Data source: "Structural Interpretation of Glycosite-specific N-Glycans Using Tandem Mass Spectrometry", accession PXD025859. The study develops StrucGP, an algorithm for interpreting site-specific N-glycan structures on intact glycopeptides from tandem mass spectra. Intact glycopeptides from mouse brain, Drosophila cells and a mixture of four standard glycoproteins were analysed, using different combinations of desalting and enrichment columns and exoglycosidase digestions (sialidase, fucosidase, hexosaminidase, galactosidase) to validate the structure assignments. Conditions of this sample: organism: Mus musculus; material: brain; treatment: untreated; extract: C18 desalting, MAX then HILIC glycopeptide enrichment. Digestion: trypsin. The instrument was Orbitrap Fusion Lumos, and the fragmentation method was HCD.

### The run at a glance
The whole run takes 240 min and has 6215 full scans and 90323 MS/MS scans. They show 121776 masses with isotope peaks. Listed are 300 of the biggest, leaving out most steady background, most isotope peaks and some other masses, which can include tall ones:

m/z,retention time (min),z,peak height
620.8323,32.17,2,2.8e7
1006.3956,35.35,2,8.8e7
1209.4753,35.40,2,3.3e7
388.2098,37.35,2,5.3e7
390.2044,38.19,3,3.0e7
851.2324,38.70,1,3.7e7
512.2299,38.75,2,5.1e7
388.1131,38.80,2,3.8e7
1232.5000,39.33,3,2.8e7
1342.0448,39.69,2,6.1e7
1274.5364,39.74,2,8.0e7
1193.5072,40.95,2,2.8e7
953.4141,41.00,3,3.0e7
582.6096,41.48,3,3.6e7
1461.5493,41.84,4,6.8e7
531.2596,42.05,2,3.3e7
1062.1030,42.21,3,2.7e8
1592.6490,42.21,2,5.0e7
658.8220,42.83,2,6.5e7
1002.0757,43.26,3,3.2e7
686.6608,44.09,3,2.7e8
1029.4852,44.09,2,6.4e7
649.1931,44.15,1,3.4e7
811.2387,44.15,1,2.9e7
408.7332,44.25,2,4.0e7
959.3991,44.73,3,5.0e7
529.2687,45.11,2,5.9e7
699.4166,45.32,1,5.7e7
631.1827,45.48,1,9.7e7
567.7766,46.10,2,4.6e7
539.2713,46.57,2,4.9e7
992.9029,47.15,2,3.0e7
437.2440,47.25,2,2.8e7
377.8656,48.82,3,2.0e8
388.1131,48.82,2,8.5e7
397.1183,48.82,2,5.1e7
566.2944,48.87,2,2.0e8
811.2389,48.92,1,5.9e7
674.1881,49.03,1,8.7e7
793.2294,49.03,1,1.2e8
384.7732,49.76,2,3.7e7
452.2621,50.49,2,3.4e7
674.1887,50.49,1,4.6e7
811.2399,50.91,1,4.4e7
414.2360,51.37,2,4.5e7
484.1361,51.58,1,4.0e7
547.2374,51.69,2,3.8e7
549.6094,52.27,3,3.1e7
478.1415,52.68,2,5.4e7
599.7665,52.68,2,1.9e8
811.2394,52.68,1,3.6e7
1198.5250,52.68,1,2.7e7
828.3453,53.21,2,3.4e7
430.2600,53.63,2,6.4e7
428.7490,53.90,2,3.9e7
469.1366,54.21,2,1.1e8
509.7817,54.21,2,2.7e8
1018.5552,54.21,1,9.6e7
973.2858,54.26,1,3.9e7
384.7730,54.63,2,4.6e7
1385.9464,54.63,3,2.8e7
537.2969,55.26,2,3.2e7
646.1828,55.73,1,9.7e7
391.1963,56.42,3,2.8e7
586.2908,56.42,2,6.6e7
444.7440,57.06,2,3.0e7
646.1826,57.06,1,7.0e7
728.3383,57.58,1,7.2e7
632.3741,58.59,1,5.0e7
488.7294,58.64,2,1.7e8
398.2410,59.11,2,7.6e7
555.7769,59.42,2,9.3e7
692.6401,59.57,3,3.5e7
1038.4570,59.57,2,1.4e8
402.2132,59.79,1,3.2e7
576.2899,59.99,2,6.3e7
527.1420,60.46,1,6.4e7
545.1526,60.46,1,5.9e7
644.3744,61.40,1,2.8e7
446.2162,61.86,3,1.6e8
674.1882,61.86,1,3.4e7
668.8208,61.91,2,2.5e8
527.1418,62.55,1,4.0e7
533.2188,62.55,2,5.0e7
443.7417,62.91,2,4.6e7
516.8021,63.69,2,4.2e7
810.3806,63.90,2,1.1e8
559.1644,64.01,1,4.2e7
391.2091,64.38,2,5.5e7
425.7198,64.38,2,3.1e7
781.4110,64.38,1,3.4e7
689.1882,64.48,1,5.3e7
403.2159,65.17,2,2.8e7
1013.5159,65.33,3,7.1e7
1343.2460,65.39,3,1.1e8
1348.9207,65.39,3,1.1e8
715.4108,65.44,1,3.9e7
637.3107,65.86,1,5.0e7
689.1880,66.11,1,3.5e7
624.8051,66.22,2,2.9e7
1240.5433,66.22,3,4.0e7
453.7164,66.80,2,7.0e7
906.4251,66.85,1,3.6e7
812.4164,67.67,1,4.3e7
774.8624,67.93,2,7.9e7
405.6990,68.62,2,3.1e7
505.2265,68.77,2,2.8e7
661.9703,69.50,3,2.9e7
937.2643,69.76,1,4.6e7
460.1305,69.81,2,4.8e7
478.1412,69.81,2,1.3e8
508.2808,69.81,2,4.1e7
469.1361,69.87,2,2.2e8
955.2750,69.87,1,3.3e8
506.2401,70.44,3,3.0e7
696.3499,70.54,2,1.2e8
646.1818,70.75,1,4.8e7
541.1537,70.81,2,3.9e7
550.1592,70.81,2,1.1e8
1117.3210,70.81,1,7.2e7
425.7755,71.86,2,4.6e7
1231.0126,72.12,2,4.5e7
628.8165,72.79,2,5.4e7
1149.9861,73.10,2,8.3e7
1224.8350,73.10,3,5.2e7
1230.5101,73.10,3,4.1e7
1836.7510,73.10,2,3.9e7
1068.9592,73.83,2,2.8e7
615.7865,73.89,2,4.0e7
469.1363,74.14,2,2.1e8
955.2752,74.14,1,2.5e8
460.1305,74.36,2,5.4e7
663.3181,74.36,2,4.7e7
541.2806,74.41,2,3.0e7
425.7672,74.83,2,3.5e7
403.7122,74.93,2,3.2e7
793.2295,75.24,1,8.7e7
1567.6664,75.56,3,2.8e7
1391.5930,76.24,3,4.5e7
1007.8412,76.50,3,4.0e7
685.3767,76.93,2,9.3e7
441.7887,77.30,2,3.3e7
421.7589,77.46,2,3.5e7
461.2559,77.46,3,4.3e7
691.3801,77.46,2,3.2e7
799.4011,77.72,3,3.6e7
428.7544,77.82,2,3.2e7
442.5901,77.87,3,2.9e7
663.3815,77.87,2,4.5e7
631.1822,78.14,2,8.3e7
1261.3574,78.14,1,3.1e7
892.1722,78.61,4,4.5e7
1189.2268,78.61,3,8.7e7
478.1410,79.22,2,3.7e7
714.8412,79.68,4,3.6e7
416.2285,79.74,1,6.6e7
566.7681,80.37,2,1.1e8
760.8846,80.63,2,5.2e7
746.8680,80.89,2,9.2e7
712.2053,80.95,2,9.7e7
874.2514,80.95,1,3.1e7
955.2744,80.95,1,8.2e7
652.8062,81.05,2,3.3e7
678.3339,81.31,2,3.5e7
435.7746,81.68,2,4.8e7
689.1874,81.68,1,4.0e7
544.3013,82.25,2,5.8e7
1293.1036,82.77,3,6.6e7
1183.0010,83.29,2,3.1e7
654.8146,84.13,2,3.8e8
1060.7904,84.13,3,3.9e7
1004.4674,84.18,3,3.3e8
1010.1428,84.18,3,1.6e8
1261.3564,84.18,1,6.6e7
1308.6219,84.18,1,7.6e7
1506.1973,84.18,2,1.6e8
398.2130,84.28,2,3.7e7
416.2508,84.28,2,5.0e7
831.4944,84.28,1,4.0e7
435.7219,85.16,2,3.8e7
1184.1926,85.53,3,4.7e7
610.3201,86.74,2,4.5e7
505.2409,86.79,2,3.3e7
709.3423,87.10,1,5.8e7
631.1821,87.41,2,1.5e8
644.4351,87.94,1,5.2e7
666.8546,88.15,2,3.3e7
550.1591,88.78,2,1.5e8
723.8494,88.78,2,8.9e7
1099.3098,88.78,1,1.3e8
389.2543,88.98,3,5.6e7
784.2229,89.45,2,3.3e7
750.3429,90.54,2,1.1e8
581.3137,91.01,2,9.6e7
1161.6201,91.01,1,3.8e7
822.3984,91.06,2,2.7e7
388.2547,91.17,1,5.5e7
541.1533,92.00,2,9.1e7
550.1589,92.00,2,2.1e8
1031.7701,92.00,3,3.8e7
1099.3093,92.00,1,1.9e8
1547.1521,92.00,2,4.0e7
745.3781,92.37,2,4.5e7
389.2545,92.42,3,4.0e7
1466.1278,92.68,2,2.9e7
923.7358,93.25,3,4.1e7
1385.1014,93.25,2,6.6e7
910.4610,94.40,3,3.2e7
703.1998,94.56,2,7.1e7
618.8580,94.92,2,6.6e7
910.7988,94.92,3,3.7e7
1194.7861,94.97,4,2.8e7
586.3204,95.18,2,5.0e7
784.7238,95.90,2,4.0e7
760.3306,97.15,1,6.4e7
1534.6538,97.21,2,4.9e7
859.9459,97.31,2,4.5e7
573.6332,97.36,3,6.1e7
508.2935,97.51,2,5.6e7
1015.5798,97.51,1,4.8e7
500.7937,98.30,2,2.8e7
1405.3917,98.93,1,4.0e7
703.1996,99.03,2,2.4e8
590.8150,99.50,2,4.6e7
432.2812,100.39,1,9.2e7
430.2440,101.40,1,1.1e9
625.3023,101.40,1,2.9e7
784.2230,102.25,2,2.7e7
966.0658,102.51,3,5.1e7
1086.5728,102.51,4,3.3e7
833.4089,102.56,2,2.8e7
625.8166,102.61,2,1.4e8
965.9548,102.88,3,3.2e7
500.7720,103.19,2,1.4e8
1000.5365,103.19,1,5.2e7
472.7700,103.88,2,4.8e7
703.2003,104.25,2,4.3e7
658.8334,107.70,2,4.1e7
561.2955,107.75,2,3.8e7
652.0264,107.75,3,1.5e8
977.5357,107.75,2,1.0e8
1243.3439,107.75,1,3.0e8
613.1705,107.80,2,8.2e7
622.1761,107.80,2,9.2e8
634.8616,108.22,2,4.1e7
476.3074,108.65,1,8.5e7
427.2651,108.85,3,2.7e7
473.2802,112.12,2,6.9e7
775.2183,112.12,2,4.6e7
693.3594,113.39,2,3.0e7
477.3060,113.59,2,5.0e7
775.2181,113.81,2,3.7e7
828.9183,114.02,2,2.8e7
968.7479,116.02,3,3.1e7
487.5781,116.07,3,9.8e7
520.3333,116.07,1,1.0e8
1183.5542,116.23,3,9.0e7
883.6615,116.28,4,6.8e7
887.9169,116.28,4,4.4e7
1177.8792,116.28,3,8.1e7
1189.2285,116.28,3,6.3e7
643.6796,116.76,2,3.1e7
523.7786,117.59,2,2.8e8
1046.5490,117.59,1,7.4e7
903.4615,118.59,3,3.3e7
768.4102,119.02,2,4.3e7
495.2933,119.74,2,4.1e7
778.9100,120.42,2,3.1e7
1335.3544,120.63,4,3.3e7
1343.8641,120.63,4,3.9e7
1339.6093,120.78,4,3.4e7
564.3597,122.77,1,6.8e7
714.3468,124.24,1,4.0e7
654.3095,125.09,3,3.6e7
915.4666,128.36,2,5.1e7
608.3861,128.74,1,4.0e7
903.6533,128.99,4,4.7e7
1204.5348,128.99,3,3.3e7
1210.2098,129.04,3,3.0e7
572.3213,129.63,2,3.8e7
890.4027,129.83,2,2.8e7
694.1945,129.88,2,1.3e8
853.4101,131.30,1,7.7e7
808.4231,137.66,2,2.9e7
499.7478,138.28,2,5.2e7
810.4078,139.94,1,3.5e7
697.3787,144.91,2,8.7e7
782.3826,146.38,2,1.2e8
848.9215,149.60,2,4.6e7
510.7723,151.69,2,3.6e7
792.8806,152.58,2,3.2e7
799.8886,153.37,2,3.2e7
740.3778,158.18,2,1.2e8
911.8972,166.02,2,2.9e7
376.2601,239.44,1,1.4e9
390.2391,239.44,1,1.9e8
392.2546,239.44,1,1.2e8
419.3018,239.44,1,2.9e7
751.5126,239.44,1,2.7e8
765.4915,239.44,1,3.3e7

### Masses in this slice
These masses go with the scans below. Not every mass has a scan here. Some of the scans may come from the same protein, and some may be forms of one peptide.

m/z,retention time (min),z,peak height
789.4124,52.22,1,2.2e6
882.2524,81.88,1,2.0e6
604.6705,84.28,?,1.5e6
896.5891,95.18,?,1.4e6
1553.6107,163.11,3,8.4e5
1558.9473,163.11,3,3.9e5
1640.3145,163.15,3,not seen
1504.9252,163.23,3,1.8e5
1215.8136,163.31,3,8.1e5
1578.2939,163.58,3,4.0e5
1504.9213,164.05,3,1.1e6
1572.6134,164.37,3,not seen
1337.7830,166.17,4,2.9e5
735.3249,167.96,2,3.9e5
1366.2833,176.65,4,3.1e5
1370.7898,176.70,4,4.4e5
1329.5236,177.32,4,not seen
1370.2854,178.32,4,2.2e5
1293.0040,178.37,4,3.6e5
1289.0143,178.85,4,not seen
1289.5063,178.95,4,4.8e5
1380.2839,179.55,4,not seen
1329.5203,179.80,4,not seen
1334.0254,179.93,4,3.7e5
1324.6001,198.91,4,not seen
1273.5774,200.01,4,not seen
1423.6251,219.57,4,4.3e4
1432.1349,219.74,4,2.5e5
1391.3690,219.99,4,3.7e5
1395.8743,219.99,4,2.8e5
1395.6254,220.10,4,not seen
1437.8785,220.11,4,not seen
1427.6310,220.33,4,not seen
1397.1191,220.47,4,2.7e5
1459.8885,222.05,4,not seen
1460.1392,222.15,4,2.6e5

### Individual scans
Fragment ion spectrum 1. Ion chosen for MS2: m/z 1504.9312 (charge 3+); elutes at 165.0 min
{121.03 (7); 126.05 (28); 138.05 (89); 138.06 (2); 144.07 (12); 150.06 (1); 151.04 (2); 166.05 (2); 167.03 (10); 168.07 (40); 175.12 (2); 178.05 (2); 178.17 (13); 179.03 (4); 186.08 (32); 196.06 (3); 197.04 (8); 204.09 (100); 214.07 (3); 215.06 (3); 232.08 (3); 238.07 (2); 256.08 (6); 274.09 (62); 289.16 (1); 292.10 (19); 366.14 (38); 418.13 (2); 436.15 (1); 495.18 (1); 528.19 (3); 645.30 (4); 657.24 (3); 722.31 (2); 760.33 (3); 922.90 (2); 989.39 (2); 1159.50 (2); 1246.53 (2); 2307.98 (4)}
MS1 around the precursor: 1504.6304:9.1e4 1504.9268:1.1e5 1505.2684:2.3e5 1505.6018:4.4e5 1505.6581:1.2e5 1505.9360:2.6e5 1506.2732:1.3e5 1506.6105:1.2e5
First choice: unknown

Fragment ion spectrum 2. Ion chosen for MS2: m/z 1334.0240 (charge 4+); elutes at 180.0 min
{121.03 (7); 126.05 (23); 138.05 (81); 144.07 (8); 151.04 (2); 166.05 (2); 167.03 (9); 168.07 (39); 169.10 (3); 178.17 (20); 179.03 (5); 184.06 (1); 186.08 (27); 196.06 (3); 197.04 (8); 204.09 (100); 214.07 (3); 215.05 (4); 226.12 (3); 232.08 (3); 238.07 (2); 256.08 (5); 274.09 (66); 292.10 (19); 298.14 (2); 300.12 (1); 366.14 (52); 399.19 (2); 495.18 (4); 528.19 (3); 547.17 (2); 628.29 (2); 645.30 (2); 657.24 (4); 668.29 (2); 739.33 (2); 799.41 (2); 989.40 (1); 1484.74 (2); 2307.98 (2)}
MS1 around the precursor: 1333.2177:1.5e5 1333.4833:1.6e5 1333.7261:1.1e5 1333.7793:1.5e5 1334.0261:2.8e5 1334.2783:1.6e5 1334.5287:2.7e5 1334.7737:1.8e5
First choice: none found

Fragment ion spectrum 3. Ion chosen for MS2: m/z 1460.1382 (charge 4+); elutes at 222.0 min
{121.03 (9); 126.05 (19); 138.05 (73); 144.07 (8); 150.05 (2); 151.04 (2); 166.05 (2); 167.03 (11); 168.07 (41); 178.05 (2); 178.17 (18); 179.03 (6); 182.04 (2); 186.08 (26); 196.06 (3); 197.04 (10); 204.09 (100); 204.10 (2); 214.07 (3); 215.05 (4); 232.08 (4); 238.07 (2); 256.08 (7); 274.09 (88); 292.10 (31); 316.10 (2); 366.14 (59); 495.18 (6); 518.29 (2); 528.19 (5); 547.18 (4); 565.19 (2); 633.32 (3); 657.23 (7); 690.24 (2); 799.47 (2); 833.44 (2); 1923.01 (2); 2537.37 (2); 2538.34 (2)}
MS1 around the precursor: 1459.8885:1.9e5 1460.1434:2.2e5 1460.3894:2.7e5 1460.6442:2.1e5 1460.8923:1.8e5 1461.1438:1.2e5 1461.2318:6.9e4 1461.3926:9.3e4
First choice: unknown

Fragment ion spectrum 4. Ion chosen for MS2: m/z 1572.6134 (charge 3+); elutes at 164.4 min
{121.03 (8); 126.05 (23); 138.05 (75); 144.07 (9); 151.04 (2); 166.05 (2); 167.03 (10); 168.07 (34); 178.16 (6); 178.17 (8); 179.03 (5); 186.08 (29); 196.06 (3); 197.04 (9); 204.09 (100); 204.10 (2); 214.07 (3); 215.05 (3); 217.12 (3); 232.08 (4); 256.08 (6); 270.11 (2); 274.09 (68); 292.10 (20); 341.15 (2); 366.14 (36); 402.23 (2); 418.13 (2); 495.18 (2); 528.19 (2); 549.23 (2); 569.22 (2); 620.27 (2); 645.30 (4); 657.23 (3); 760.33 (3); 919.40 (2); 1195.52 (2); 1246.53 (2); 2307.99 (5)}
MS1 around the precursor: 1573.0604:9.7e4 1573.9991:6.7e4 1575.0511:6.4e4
First choice: none found

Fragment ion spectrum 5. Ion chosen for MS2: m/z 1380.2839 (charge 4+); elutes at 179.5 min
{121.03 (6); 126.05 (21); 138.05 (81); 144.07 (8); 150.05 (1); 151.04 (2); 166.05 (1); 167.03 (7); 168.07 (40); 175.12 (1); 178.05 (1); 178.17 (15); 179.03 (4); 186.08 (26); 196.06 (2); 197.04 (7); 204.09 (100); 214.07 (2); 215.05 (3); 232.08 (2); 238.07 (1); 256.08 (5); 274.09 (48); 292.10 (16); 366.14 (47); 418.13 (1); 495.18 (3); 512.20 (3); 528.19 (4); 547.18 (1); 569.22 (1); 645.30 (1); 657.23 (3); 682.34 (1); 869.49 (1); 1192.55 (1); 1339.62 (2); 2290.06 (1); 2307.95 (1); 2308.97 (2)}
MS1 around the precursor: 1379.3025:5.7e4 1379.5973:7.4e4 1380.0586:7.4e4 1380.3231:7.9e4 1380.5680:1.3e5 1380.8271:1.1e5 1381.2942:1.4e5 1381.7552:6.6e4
First choice: unidentified

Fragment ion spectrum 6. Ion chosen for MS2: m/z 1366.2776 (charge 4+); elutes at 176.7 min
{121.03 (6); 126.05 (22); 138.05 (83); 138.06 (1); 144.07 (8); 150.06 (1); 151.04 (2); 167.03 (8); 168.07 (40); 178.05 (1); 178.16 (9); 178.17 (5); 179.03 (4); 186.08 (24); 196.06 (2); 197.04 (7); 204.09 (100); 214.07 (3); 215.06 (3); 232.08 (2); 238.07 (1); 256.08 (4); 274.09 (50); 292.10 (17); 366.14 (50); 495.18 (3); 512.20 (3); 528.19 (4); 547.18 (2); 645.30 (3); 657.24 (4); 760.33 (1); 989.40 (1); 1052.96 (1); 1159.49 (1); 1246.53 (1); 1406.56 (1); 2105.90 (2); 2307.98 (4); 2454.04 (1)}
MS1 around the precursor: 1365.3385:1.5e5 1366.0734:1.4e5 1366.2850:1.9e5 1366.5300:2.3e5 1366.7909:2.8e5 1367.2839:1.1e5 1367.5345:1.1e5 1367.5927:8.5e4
First choice: LDWLGNC[Carbamidomethyl]SGLNDDSYGYR carrying about 3356 Da of N-glycan of unsettled composition, taking the precursor as the M+1 isotope peak, probability 90%
Protein: Sodium/potassium-transporting ATPase subunit beta-1 (Atp1b1, P14094)
Interpreted peaks: HexNAc fragment 138.05, HexNAc fragment 144.07, HexNAc-2H2O 168.07, HexNAc-H2O 186.08, HexNAc 204.09, NeuAc-H2O 274.09, NeuAc 292.10, HexHexNAc 366.14, HexHexNAcFuc 512.20, Hex2HexNAc 528.19, y(5) 645.30, HexHexNAcNeuAc 657.24, y(6) 760.33, y(8) 989.40, Y0 2+ 1052.96, y(10) 1159.49, y(11) 1246.53, y(12) 1406.56, Y1 2307.98, Y1+Fuc 2454.04

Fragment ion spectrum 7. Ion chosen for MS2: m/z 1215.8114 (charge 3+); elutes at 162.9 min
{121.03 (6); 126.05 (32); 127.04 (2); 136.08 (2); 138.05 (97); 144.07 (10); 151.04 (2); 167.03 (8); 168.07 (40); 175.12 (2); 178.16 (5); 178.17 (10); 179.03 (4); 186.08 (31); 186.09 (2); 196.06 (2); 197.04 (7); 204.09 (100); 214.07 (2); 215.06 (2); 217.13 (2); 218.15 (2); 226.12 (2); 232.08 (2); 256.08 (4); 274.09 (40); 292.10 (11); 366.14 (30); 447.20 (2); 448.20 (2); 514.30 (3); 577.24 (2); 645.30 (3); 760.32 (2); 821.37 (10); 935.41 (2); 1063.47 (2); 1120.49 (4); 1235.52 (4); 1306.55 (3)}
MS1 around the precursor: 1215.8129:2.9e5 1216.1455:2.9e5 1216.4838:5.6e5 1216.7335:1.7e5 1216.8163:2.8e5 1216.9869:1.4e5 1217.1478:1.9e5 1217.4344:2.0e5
First choice: unidentified

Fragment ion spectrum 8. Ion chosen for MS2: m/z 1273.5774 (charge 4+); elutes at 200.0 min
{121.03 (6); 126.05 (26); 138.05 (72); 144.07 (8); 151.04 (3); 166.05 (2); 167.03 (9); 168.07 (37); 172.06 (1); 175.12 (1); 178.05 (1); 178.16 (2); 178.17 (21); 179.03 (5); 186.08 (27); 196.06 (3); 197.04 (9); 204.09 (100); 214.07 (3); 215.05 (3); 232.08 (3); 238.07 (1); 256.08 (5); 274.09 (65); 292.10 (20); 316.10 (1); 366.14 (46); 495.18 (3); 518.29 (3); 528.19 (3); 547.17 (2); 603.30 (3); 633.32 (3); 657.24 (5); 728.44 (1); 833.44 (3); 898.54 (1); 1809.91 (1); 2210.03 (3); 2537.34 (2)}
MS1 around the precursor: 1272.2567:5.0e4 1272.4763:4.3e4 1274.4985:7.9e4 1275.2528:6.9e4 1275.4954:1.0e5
First choice: no reliable match

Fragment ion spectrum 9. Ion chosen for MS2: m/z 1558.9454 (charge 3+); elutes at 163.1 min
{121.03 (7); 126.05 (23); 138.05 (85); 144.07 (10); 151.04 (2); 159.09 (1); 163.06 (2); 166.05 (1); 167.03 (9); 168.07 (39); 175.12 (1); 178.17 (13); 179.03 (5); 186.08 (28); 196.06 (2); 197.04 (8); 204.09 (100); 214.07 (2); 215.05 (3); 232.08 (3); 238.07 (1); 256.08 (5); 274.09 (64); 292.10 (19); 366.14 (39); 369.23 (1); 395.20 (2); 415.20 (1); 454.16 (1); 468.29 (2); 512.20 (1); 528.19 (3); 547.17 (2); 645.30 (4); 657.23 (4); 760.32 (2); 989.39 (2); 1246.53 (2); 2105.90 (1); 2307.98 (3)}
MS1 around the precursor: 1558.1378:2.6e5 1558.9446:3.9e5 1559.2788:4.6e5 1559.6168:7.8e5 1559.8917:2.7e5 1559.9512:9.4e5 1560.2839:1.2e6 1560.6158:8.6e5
First choice: unidentified

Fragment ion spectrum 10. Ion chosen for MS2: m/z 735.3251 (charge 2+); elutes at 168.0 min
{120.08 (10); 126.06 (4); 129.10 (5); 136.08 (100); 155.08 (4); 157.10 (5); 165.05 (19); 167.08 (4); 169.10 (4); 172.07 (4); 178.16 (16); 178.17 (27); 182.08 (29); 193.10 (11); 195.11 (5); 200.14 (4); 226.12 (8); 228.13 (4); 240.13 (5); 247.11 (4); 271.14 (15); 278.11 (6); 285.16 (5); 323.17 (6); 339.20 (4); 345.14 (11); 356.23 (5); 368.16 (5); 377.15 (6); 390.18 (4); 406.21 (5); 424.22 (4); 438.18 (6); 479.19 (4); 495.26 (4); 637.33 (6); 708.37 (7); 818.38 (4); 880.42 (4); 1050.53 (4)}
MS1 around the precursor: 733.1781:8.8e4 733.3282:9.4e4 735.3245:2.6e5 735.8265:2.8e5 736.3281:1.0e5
First choice: VGNIEYFGMGGYY, probability 85%
Protein: Sodium/potassium-transporting ATPase subunit beta-1 (Atp1b1, P14094)
Interpreted peaks: imm F 120.08, a(2) 129.10, imm Y 136.08, b(2) 157.10, GN internal 172.07, y(1) 182.08, NI-CO internal 200.14, NI internal 228.13, b(3) 271.14, GGY internal 278.11, GNI internal 285.16, y(2) 345.14, YFG internal 368.16, b(5)-H2O 495.26, b(8) 880.42

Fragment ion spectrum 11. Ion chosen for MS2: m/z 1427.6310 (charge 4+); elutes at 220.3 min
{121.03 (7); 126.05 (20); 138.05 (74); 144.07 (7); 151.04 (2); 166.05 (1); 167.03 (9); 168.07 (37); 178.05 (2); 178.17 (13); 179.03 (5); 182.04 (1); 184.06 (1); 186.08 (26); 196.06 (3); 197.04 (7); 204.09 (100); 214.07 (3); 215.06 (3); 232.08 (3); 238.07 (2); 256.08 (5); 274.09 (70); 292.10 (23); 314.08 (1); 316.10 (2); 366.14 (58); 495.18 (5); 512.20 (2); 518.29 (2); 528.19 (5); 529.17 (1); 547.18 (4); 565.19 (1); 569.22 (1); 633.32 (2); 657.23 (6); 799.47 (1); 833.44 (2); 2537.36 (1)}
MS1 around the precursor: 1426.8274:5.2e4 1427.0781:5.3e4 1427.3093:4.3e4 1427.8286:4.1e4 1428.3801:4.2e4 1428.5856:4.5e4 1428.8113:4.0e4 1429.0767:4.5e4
First choice: no confident match

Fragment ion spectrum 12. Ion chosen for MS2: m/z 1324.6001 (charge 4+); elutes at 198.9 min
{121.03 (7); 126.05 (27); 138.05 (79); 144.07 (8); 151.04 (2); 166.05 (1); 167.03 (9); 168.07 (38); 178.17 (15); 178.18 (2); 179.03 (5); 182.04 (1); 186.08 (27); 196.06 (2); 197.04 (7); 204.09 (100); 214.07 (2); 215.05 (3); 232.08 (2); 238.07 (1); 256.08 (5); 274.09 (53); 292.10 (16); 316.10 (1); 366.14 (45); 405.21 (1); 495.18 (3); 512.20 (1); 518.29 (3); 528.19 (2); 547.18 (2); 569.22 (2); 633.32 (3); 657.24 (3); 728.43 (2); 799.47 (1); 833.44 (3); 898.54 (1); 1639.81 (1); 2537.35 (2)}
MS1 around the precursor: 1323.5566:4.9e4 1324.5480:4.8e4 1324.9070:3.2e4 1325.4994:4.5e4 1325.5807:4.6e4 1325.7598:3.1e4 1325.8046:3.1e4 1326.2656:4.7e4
First choice: unidentified

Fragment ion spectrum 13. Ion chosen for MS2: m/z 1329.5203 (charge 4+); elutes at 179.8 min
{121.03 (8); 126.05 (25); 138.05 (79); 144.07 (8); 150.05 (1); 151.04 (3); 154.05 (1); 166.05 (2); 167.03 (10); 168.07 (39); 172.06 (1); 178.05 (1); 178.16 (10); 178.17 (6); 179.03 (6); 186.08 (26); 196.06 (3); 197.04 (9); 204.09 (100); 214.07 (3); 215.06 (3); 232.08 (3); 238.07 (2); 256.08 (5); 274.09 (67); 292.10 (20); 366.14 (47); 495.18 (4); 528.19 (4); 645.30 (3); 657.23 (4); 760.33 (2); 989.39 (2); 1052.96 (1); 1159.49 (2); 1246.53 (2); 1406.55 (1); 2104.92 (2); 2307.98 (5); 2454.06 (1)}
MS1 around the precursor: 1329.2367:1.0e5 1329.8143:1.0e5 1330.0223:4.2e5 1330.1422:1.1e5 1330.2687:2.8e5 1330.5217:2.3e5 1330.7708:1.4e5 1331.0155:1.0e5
First choice: LDWLGN[Glycan:HexNAc6Hex6Fuc1NeuAc3]C[Carbamidomethyl]SGLNDDSYGYR, probability 90%
Protein: Sodium/potassium-transporting ATPase subunit beta-1 (Atp1b1, P14094)
Interpreted peaks: HexNAc fragment 138.05, HexNAc fragment 144.07, HexNAc-2H2O 168.07, HexNAc-H2O 186.08, HexNAc 204.09, NeuAc-H2O 274.09, NeuAc 292.10, HexHexNAc 366.14, Hex2HexNAc 528.19, y(5) 645.30, HexHexNAcNeuAc 657.23, y(6) 760.33, y(8) 989.39, Y0 2+ 1052.96, y(10) 1159.49, y(11) 1246.53, y(12) 1406.55, Y0 2104.92, Y1 2307.98, Y1+Fuc 2454.06

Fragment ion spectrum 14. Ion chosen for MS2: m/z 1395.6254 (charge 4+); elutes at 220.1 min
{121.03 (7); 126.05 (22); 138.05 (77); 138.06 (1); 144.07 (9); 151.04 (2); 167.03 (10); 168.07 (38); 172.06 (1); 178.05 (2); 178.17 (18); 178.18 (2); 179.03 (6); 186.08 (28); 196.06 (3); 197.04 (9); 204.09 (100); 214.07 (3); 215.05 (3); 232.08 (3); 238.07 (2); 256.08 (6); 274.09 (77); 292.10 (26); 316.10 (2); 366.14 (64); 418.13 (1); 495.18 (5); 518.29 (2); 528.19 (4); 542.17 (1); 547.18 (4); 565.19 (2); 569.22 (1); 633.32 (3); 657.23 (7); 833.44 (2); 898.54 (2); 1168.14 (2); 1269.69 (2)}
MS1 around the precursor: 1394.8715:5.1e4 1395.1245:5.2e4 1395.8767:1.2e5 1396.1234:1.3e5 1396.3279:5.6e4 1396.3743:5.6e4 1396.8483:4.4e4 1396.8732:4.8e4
First choice: no confident match

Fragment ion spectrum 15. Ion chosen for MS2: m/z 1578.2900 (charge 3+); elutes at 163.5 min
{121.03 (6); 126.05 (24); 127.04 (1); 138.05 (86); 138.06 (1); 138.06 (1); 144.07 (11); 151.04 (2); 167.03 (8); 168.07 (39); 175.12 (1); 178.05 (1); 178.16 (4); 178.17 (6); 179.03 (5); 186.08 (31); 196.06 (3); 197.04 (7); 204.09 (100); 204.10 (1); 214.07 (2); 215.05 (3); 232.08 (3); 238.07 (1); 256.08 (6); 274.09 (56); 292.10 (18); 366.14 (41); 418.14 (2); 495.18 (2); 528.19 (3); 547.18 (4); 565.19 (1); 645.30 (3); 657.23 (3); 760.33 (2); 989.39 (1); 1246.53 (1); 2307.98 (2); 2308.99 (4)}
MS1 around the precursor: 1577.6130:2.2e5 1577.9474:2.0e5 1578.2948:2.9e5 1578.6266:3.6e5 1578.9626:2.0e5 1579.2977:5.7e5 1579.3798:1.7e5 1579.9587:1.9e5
First choice: unknown

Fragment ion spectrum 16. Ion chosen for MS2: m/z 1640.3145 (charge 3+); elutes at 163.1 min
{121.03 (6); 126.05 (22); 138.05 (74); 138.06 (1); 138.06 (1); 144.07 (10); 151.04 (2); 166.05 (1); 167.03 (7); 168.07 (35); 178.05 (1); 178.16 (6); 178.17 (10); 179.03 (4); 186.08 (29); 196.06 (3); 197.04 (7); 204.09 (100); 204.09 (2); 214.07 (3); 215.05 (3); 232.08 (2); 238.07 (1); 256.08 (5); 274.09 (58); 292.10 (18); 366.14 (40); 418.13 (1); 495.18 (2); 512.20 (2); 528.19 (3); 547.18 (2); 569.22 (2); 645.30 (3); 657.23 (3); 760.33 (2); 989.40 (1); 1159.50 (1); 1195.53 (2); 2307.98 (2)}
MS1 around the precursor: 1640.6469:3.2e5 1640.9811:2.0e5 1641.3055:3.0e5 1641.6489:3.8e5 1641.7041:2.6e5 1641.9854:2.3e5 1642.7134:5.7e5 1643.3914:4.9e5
First choice: unidentified

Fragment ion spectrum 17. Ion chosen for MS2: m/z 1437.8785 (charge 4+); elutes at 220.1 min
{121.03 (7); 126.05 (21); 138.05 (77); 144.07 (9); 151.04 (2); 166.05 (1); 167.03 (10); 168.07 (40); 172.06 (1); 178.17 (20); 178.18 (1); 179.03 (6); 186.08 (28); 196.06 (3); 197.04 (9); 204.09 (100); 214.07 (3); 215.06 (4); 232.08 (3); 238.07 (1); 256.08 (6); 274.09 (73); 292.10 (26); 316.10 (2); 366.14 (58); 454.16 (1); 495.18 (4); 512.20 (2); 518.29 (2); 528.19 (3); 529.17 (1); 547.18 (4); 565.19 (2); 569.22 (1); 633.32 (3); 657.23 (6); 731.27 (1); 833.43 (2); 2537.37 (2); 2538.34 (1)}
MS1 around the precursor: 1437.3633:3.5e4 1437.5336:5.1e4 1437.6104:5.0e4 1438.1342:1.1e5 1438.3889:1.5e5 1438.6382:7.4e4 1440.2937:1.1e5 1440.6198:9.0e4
First choice: not identified

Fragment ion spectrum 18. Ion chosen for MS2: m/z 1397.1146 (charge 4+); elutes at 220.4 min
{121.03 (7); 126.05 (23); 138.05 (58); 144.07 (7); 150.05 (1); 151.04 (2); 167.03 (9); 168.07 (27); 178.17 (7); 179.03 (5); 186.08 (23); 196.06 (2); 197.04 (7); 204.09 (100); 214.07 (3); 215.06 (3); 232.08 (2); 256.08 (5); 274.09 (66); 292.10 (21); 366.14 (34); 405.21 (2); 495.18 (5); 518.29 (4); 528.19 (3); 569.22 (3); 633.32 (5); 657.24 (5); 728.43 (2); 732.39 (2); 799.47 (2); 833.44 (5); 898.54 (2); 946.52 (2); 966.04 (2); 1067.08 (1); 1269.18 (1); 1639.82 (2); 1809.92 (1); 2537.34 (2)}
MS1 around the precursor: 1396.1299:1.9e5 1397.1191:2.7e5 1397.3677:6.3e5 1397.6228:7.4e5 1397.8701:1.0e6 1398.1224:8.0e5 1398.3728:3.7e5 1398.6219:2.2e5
First choice: no peptide assigned

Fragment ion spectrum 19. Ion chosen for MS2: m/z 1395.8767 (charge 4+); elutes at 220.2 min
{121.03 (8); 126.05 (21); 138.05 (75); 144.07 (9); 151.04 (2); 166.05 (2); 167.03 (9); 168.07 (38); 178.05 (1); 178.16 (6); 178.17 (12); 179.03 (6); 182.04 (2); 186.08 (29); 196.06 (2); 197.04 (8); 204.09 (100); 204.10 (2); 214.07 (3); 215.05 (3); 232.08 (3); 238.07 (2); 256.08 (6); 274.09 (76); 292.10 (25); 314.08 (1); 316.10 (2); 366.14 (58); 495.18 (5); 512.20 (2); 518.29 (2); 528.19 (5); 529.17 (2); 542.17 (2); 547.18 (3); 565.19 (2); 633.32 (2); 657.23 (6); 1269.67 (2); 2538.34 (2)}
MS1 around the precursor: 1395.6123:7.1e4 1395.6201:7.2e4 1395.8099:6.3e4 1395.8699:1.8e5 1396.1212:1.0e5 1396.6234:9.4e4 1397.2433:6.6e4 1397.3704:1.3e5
First choice: no peptide assigned

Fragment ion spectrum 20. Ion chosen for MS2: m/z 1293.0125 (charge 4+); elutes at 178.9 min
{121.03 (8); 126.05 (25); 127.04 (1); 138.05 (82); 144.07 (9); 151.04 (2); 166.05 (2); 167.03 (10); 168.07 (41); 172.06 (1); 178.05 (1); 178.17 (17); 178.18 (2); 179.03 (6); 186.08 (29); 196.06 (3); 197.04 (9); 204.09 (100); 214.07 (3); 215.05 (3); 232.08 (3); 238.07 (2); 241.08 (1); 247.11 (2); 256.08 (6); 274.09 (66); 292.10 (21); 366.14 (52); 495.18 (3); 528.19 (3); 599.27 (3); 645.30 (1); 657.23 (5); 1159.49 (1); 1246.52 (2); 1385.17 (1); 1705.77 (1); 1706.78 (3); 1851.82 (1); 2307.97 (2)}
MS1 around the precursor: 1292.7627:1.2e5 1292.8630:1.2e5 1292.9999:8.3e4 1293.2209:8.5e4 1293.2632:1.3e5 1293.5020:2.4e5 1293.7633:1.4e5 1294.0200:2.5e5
First choice: no reliable match

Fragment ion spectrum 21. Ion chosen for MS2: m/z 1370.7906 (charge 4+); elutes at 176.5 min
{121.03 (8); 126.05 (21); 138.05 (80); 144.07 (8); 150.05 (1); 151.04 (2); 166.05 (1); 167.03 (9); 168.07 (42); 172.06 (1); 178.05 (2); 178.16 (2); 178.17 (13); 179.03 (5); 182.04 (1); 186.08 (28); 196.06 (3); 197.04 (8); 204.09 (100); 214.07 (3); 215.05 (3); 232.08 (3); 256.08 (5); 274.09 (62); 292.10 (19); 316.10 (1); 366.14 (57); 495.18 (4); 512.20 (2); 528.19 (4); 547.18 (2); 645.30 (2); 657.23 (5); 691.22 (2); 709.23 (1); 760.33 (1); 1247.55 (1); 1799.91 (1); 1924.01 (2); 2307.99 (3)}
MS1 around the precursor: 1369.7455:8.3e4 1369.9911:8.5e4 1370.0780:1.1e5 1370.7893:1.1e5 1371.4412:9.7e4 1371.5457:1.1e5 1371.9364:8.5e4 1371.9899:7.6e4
First choice: no confident match

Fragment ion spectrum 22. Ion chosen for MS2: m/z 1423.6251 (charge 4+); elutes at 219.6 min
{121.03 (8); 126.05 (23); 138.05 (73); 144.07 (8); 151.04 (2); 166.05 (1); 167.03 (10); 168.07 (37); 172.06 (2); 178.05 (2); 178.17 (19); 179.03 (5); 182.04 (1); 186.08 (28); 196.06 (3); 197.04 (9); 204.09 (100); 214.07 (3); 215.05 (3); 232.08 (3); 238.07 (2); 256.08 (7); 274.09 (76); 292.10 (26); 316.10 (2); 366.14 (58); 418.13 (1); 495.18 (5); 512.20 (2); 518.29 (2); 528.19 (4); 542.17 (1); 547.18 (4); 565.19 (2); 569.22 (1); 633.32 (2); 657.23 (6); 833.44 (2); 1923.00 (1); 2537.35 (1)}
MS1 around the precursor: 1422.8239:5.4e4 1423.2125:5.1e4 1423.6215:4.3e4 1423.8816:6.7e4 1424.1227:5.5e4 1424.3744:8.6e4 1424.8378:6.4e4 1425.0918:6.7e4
First choice: no confident match

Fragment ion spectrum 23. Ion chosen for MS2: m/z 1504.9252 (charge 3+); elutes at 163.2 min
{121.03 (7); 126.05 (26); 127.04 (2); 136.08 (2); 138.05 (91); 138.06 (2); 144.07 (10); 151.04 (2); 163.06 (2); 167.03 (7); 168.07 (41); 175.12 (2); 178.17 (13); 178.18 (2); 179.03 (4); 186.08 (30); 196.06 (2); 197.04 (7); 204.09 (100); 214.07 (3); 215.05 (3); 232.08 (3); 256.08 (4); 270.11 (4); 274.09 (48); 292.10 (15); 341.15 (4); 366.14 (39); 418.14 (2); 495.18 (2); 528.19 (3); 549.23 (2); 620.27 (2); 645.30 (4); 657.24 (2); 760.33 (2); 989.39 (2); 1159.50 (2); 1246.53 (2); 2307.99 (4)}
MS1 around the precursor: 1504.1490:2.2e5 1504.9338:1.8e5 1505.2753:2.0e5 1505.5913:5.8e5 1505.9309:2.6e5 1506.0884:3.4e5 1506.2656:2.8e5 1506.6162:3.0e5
First choice: no reliable match

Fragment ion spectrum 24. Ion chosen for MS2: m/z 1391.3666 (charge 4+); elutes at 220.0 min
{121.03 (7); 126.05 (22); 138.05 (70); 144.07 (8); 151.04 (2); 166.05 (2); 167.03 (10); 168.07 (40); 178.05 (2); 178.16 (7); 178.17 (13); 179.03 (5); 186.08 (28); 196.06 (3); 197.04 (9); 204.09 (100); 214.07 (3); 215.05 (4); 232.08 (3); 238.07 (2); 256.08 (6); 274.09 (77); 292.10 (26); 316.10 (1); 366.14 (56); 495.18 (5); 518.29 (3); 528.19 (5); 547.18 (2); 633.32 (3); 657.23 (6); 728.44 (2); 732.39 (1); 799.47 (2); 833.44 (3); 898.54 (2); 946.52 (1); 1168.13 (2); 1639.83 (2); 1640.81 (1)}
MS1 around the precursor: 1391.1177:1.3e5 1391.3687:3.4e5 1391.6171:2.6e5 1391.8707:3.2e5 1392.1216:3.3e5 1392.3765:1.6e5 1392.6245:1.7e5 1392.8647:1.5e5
First choice: no reliable match

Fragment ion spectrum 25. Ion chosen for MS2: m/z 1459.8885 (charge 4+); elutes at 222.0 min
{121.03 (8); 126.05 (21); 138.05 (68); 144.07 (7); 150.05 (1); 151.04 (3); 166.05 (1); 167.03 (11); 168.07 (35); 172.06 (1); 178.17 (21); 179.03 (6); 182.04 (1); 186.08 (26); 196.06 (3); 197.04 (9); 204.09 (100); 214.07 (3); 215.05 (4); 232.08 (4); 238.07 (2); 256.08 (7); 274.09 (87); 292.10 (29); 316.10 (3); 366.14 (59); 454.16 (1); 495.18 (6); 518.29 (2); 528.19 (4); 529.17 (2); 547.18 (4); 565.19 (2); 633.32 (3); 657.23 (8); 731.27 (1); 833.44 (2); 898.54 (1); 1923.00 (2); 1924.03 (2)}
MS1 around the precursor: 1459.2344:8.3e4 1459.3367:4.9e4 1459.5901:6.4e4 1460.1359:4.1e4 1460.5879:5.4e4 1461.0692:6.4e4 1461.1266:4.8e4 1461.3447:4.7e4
First choice: none found

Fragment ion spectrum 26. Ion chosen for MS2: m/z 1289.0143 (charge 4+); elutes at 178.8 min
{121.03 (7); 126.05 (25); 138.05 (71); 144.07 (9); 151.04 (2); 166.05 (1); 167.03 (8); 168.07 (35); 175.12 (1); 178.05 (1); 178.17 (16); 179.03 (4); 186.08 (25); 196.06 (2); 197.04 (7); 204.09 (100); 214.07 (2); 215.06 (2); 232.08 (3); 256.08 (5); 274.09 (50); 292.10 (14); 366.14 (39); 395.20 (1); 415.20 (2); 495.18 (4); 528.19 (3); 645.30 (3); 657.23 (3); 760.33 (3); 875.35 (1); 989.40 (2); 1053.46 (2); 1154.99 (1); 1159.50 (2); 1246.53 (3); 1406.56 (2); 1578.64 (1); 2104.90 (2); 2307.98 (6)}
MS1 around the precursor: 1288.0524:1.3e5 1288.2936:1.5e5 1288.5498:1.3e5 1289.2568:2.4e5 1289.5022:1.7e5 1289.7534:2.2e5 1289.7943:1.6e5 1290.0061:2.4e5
First choice: LDWLGNC[Carbamidomethyl]SGLNDDSYGYR plus an N-glycan near 3048 Da; its composition is open, probability 90%
Protein: Sodium/potassium-transporting ATPase subunit beta-1 (Atp1b1, P14094)
Interpreted peaks: HexNAc fragment 138.05, HexNAc fragment 144.07, HexNAc-2H2O 168.07, y(1) 175.12, HexNAc-H2O 186.08, HexNAc 204.09, NeuAc-H2O 274.09, NeuAc 292.10, HexHexNAc 366.14, y(3) 395.20, b(3) 415.20, Hex2HexNAc 528.19, y(5) 645.30, HexHexNAcNeuAc 657.23, y(6) 760.33, y(7) 875.35, y(8) 989.40, y(10) 1159.50, y(11) 1246.53, y(12) 1406.56, Y0 2104.90, Y1 2307.98

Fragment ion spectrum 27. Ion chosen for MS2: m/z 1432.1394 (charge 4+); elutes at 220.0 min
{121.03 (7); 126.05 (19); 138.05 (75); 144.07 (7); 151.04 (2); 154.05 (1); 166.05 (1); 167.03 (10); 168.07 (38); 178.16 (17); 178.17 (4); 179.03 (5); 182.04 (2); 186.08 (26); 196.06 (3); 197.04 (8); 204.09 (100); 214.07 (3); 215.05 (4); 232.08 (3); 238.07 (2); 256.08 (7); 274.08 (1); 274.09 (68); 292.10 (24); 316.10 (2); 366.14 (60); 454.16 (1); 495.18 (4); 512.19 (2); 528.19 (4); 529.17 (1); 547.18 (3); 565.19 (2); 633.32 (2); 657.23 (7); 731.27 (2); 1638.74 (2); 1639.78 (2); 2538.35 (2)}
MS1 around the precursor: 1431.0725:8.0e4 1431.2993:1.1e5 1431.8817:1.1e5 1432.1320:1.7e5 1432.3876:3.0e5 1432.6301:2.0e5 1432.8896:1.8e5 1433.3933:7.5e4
First choice: not identified

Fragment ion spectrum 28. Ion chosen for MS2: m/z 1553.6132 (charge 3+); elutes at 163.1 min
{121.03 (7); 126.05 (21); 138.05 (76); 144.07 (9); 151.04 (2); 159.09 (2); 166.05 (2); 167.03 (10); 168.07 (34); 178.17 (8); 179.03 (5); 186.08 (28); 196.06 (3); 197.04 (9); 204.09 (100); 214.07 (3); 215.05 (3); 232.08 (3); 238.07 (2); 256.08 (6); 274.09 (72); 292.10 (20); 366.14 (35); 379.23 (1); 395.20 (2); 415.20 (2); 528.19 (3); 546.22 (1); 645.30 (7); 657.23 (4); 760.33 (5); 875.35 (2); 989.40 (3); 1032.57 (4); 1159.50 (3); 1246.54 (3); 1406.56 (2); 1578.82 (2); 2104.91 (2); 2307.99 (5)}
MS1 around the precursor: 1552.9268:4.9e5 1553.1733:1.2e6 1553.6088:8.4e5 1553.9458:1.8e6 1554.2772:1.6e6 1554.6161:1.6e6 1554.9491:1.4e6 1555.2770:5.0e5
First choice: LDWLGNC[Carbamidomethyl]SGLNDDSYGYR carrying about 2554 Da of N-glycan of unsettled composition, probability 90%
Protein: Sodium/potassium-transporting ATPase subunit beta-1 (Atp1b1, P14094)
Interpreted peaks: HexNAc fragment 138.05, HexNAc fragment 144.07, imm W 159.09, HexNAc-2H2O 168.07, HexNAc-H2O 186.08, HexNAc 204.09, NeuAc-H2O 274.09, NeuAc 292.10, HexHexNAc 366.14, y(3) 395.20, b(3) 415.20, Hex2HexNAc 528.19, y(5) 645.30, HexHexNAcNeuAc 657.23, y(6) 760.33, y(7) 875.35, y(8) 989.40, y(10) 1159.50, y(11) 1246.54, y(12) 1406.56, Y0 2104.91, Y1 2307.99

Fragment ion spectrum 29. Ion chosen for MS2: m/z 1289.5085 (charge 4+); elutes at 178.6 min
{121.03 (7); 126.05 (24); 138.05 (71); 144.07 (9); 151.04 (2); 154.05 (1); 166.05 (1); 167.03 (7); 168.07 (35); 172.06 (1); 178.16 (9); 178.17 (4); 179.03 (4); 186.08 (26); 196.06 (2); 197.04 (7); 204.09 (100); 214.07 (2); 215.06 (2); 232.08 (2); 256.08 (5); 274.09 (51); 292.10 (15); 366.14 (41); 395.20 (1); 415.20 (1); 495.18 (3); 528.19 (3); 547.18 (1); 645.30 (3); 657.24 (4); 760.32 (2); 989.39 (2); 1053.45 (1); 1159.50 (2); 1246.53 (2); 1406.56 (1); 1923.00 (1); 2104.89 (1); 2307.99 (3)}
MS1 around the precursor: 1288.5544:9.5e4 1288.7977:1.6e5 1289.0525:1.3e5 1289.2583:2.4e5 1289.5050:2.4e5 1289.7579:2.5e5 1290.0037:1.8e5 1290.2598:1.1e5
First choice: LDWLGNC[Carbamidomethyl]SGLNDDSYGYR carrying about 3049 Da of N-glycan of unsettled composition, taking the precursor as the M+1 isotope peak, probability 90%
Protein: Sodium/potassium-transporting ATPase subunit beta-1 (Atp1b1, P14094)
Interpreted peaks: HexNAc fragment 138.05, HexNAc fragment 144.07, HexNAc-2H2O 168.07, HexNAc-H2O 186.08, HexNAc 204.09, NeuAc-H2O 274.09, NeuAc 292.10, HexHexNAc 366.14, y(3) 395.20, b(3) 415.20, Hex2HexNAc 528.19, y(5) 645.30, HexHexNAcNeuAc 657.24, y(6) 760.32, y(8) 989.39, y(10) 1159.50, y(11) 1246.53, y(12) 1406.56, Y0 2104.89, Y1 2307.99

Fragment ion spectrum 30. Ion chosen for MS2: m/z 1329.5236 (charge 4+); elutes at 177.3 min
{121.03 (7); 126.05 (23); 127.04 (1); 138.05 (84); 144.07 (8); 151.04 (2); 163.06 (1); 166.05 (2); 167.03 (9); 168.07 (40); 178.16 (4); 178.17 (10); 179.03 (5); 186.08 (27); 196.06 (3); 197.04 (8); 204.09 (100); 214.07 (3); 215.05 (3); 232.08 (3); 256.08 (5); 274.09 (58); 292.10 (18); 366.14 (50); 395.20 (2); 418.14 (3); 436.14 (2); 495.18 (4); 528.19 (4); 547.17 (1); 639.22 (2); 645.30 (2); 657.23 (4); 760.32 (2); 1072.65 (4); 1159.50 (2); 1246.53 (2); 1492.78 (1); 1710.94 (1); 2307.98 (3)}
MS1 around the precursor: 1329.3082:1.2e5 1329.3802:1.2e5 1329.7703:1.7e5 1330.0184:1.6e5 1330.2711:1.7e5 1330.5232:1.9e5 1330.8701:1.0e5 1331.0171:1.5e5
First choice: unidentified

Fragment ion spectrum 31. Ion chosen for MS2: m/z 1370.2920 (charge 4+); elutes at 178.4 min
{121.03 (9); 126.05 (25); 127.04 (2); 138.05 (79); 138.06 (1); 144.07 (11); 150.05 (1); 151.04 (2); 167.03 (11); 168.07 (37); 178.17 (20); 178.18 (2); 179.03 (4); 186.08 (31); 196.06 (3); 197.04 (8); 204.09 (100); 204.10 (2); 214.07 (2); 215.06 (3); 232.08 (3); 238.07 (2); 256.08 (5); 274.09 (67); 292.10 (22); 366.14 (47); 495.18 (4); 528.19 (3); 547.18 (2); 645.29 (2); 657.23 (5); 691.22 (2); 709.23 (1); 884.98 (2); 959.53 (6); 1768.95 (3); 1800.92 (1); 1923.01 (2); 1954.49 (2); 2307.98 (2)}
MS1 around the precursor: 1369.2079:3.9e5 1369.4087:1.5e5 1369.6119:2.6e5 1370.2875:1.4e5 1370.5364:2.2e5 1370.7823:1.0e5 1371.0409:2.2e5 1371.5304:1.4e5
First choice: none found

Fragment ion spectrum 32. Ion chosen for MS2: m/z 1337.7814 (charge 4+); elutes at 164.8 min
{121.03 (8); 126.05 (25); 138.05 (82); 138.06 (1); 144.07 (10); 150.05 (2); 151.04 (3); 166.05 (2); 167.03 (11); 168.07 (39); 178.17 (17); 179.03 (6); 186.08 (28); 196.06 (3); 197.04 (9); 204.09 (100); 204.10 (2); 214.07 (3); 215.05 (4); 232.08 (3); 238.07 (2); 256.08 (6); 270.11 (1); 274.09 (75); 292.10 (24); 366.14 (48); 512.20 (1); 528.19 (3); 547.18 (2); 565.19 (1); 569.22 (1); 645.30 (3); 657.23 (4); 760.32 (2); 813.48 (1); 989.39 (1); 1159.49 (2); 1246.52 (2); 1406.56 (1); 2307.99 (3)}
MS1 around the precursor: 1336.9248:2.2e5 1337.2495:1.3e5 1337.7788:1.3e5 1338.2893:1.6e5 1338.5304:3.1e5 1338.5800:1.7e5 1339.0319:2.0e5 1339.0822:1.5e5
First choice: no reliable match

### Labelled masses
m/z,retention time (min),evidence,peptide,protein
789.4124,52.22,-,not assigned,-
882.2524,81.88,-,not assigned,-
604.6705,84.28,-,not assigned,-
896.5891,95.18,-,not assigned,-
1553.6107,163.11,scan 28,LDWLGNC[Carbamidomethyl]SGLNDDSYGYR carrying about 2554 Da of N-glycan of unsettled composition,Atp1b1
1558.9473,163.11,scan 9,not assigned,-
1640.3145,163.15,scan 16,not assigned,-
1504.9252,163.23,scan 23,not assigned,-
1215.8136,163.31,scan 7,not assigned,-
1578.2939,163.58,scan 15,not assigned,-
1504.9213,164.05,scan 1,not assigned,-
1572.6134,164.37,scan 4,not assigned,-
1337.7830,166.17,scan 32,not assigned,-
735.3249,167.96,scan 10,VGNIEYFGMGGYY,Atp1b1
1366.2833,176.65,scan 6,"LDWLGNC[Carbamidomethyl]SGLNDDSYGYR plus an N-glycan near 3356 Da; its composition is open, taking the precursor as the M+1 isotope peak",Atp1b1
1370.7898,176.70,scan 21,not assigned,-
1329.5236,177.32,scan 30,not assigned,-
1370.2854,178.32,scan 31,not assigned,-
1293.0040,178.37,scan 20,not assigned,-
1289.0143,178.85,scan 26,"LDWLGNC[Carbamidomethyl]SGLNDDSYGYR, glycosylated (about 3048 Da of glycan, composition uncertain)",Atp1b1
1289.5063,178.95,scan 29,"LDWLGNC[Carbamidomethyl]SGLNDDSYGYR carrying about 3049 Da of N-glycan of unsettled composition, taking the precursor as the M+1 isotope peak",Atp1b1
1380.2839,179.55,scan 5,not assigned,-
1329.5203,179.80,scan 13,LDWLGN[Glycan:HexNAc6Hex6Fuc1NeuAc3]C[Carbamidomethyl]SGLNDDSYGYR,Atp1b1
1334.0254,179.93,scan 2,not assigned,-
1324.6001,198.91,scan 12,not assigned,-
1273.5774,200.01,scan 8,not assigned,-
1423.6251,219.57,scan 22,not assigned,-
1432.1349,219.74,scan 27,not assigned,-
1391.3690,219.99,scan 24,not assigned,-
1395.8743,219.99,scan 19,not assigned,-
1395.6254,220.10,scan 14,not assigned,-
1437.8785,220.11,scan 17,not assigned,-
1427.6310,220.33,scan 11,not assigned,-
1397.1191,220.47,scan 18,not assigned,-
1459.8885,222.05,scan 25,not assigned,-
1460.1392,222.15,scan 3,not assigned,-

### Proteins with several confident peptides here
- Scans 6, 10, 13, 26, 28 and 29: 2 peptides of Sodium/potassium-transporting ATPase subunit beta-1 (Atp1b1, P14094). These scans cover residues 153-170 and 225-237 of its 304 residues.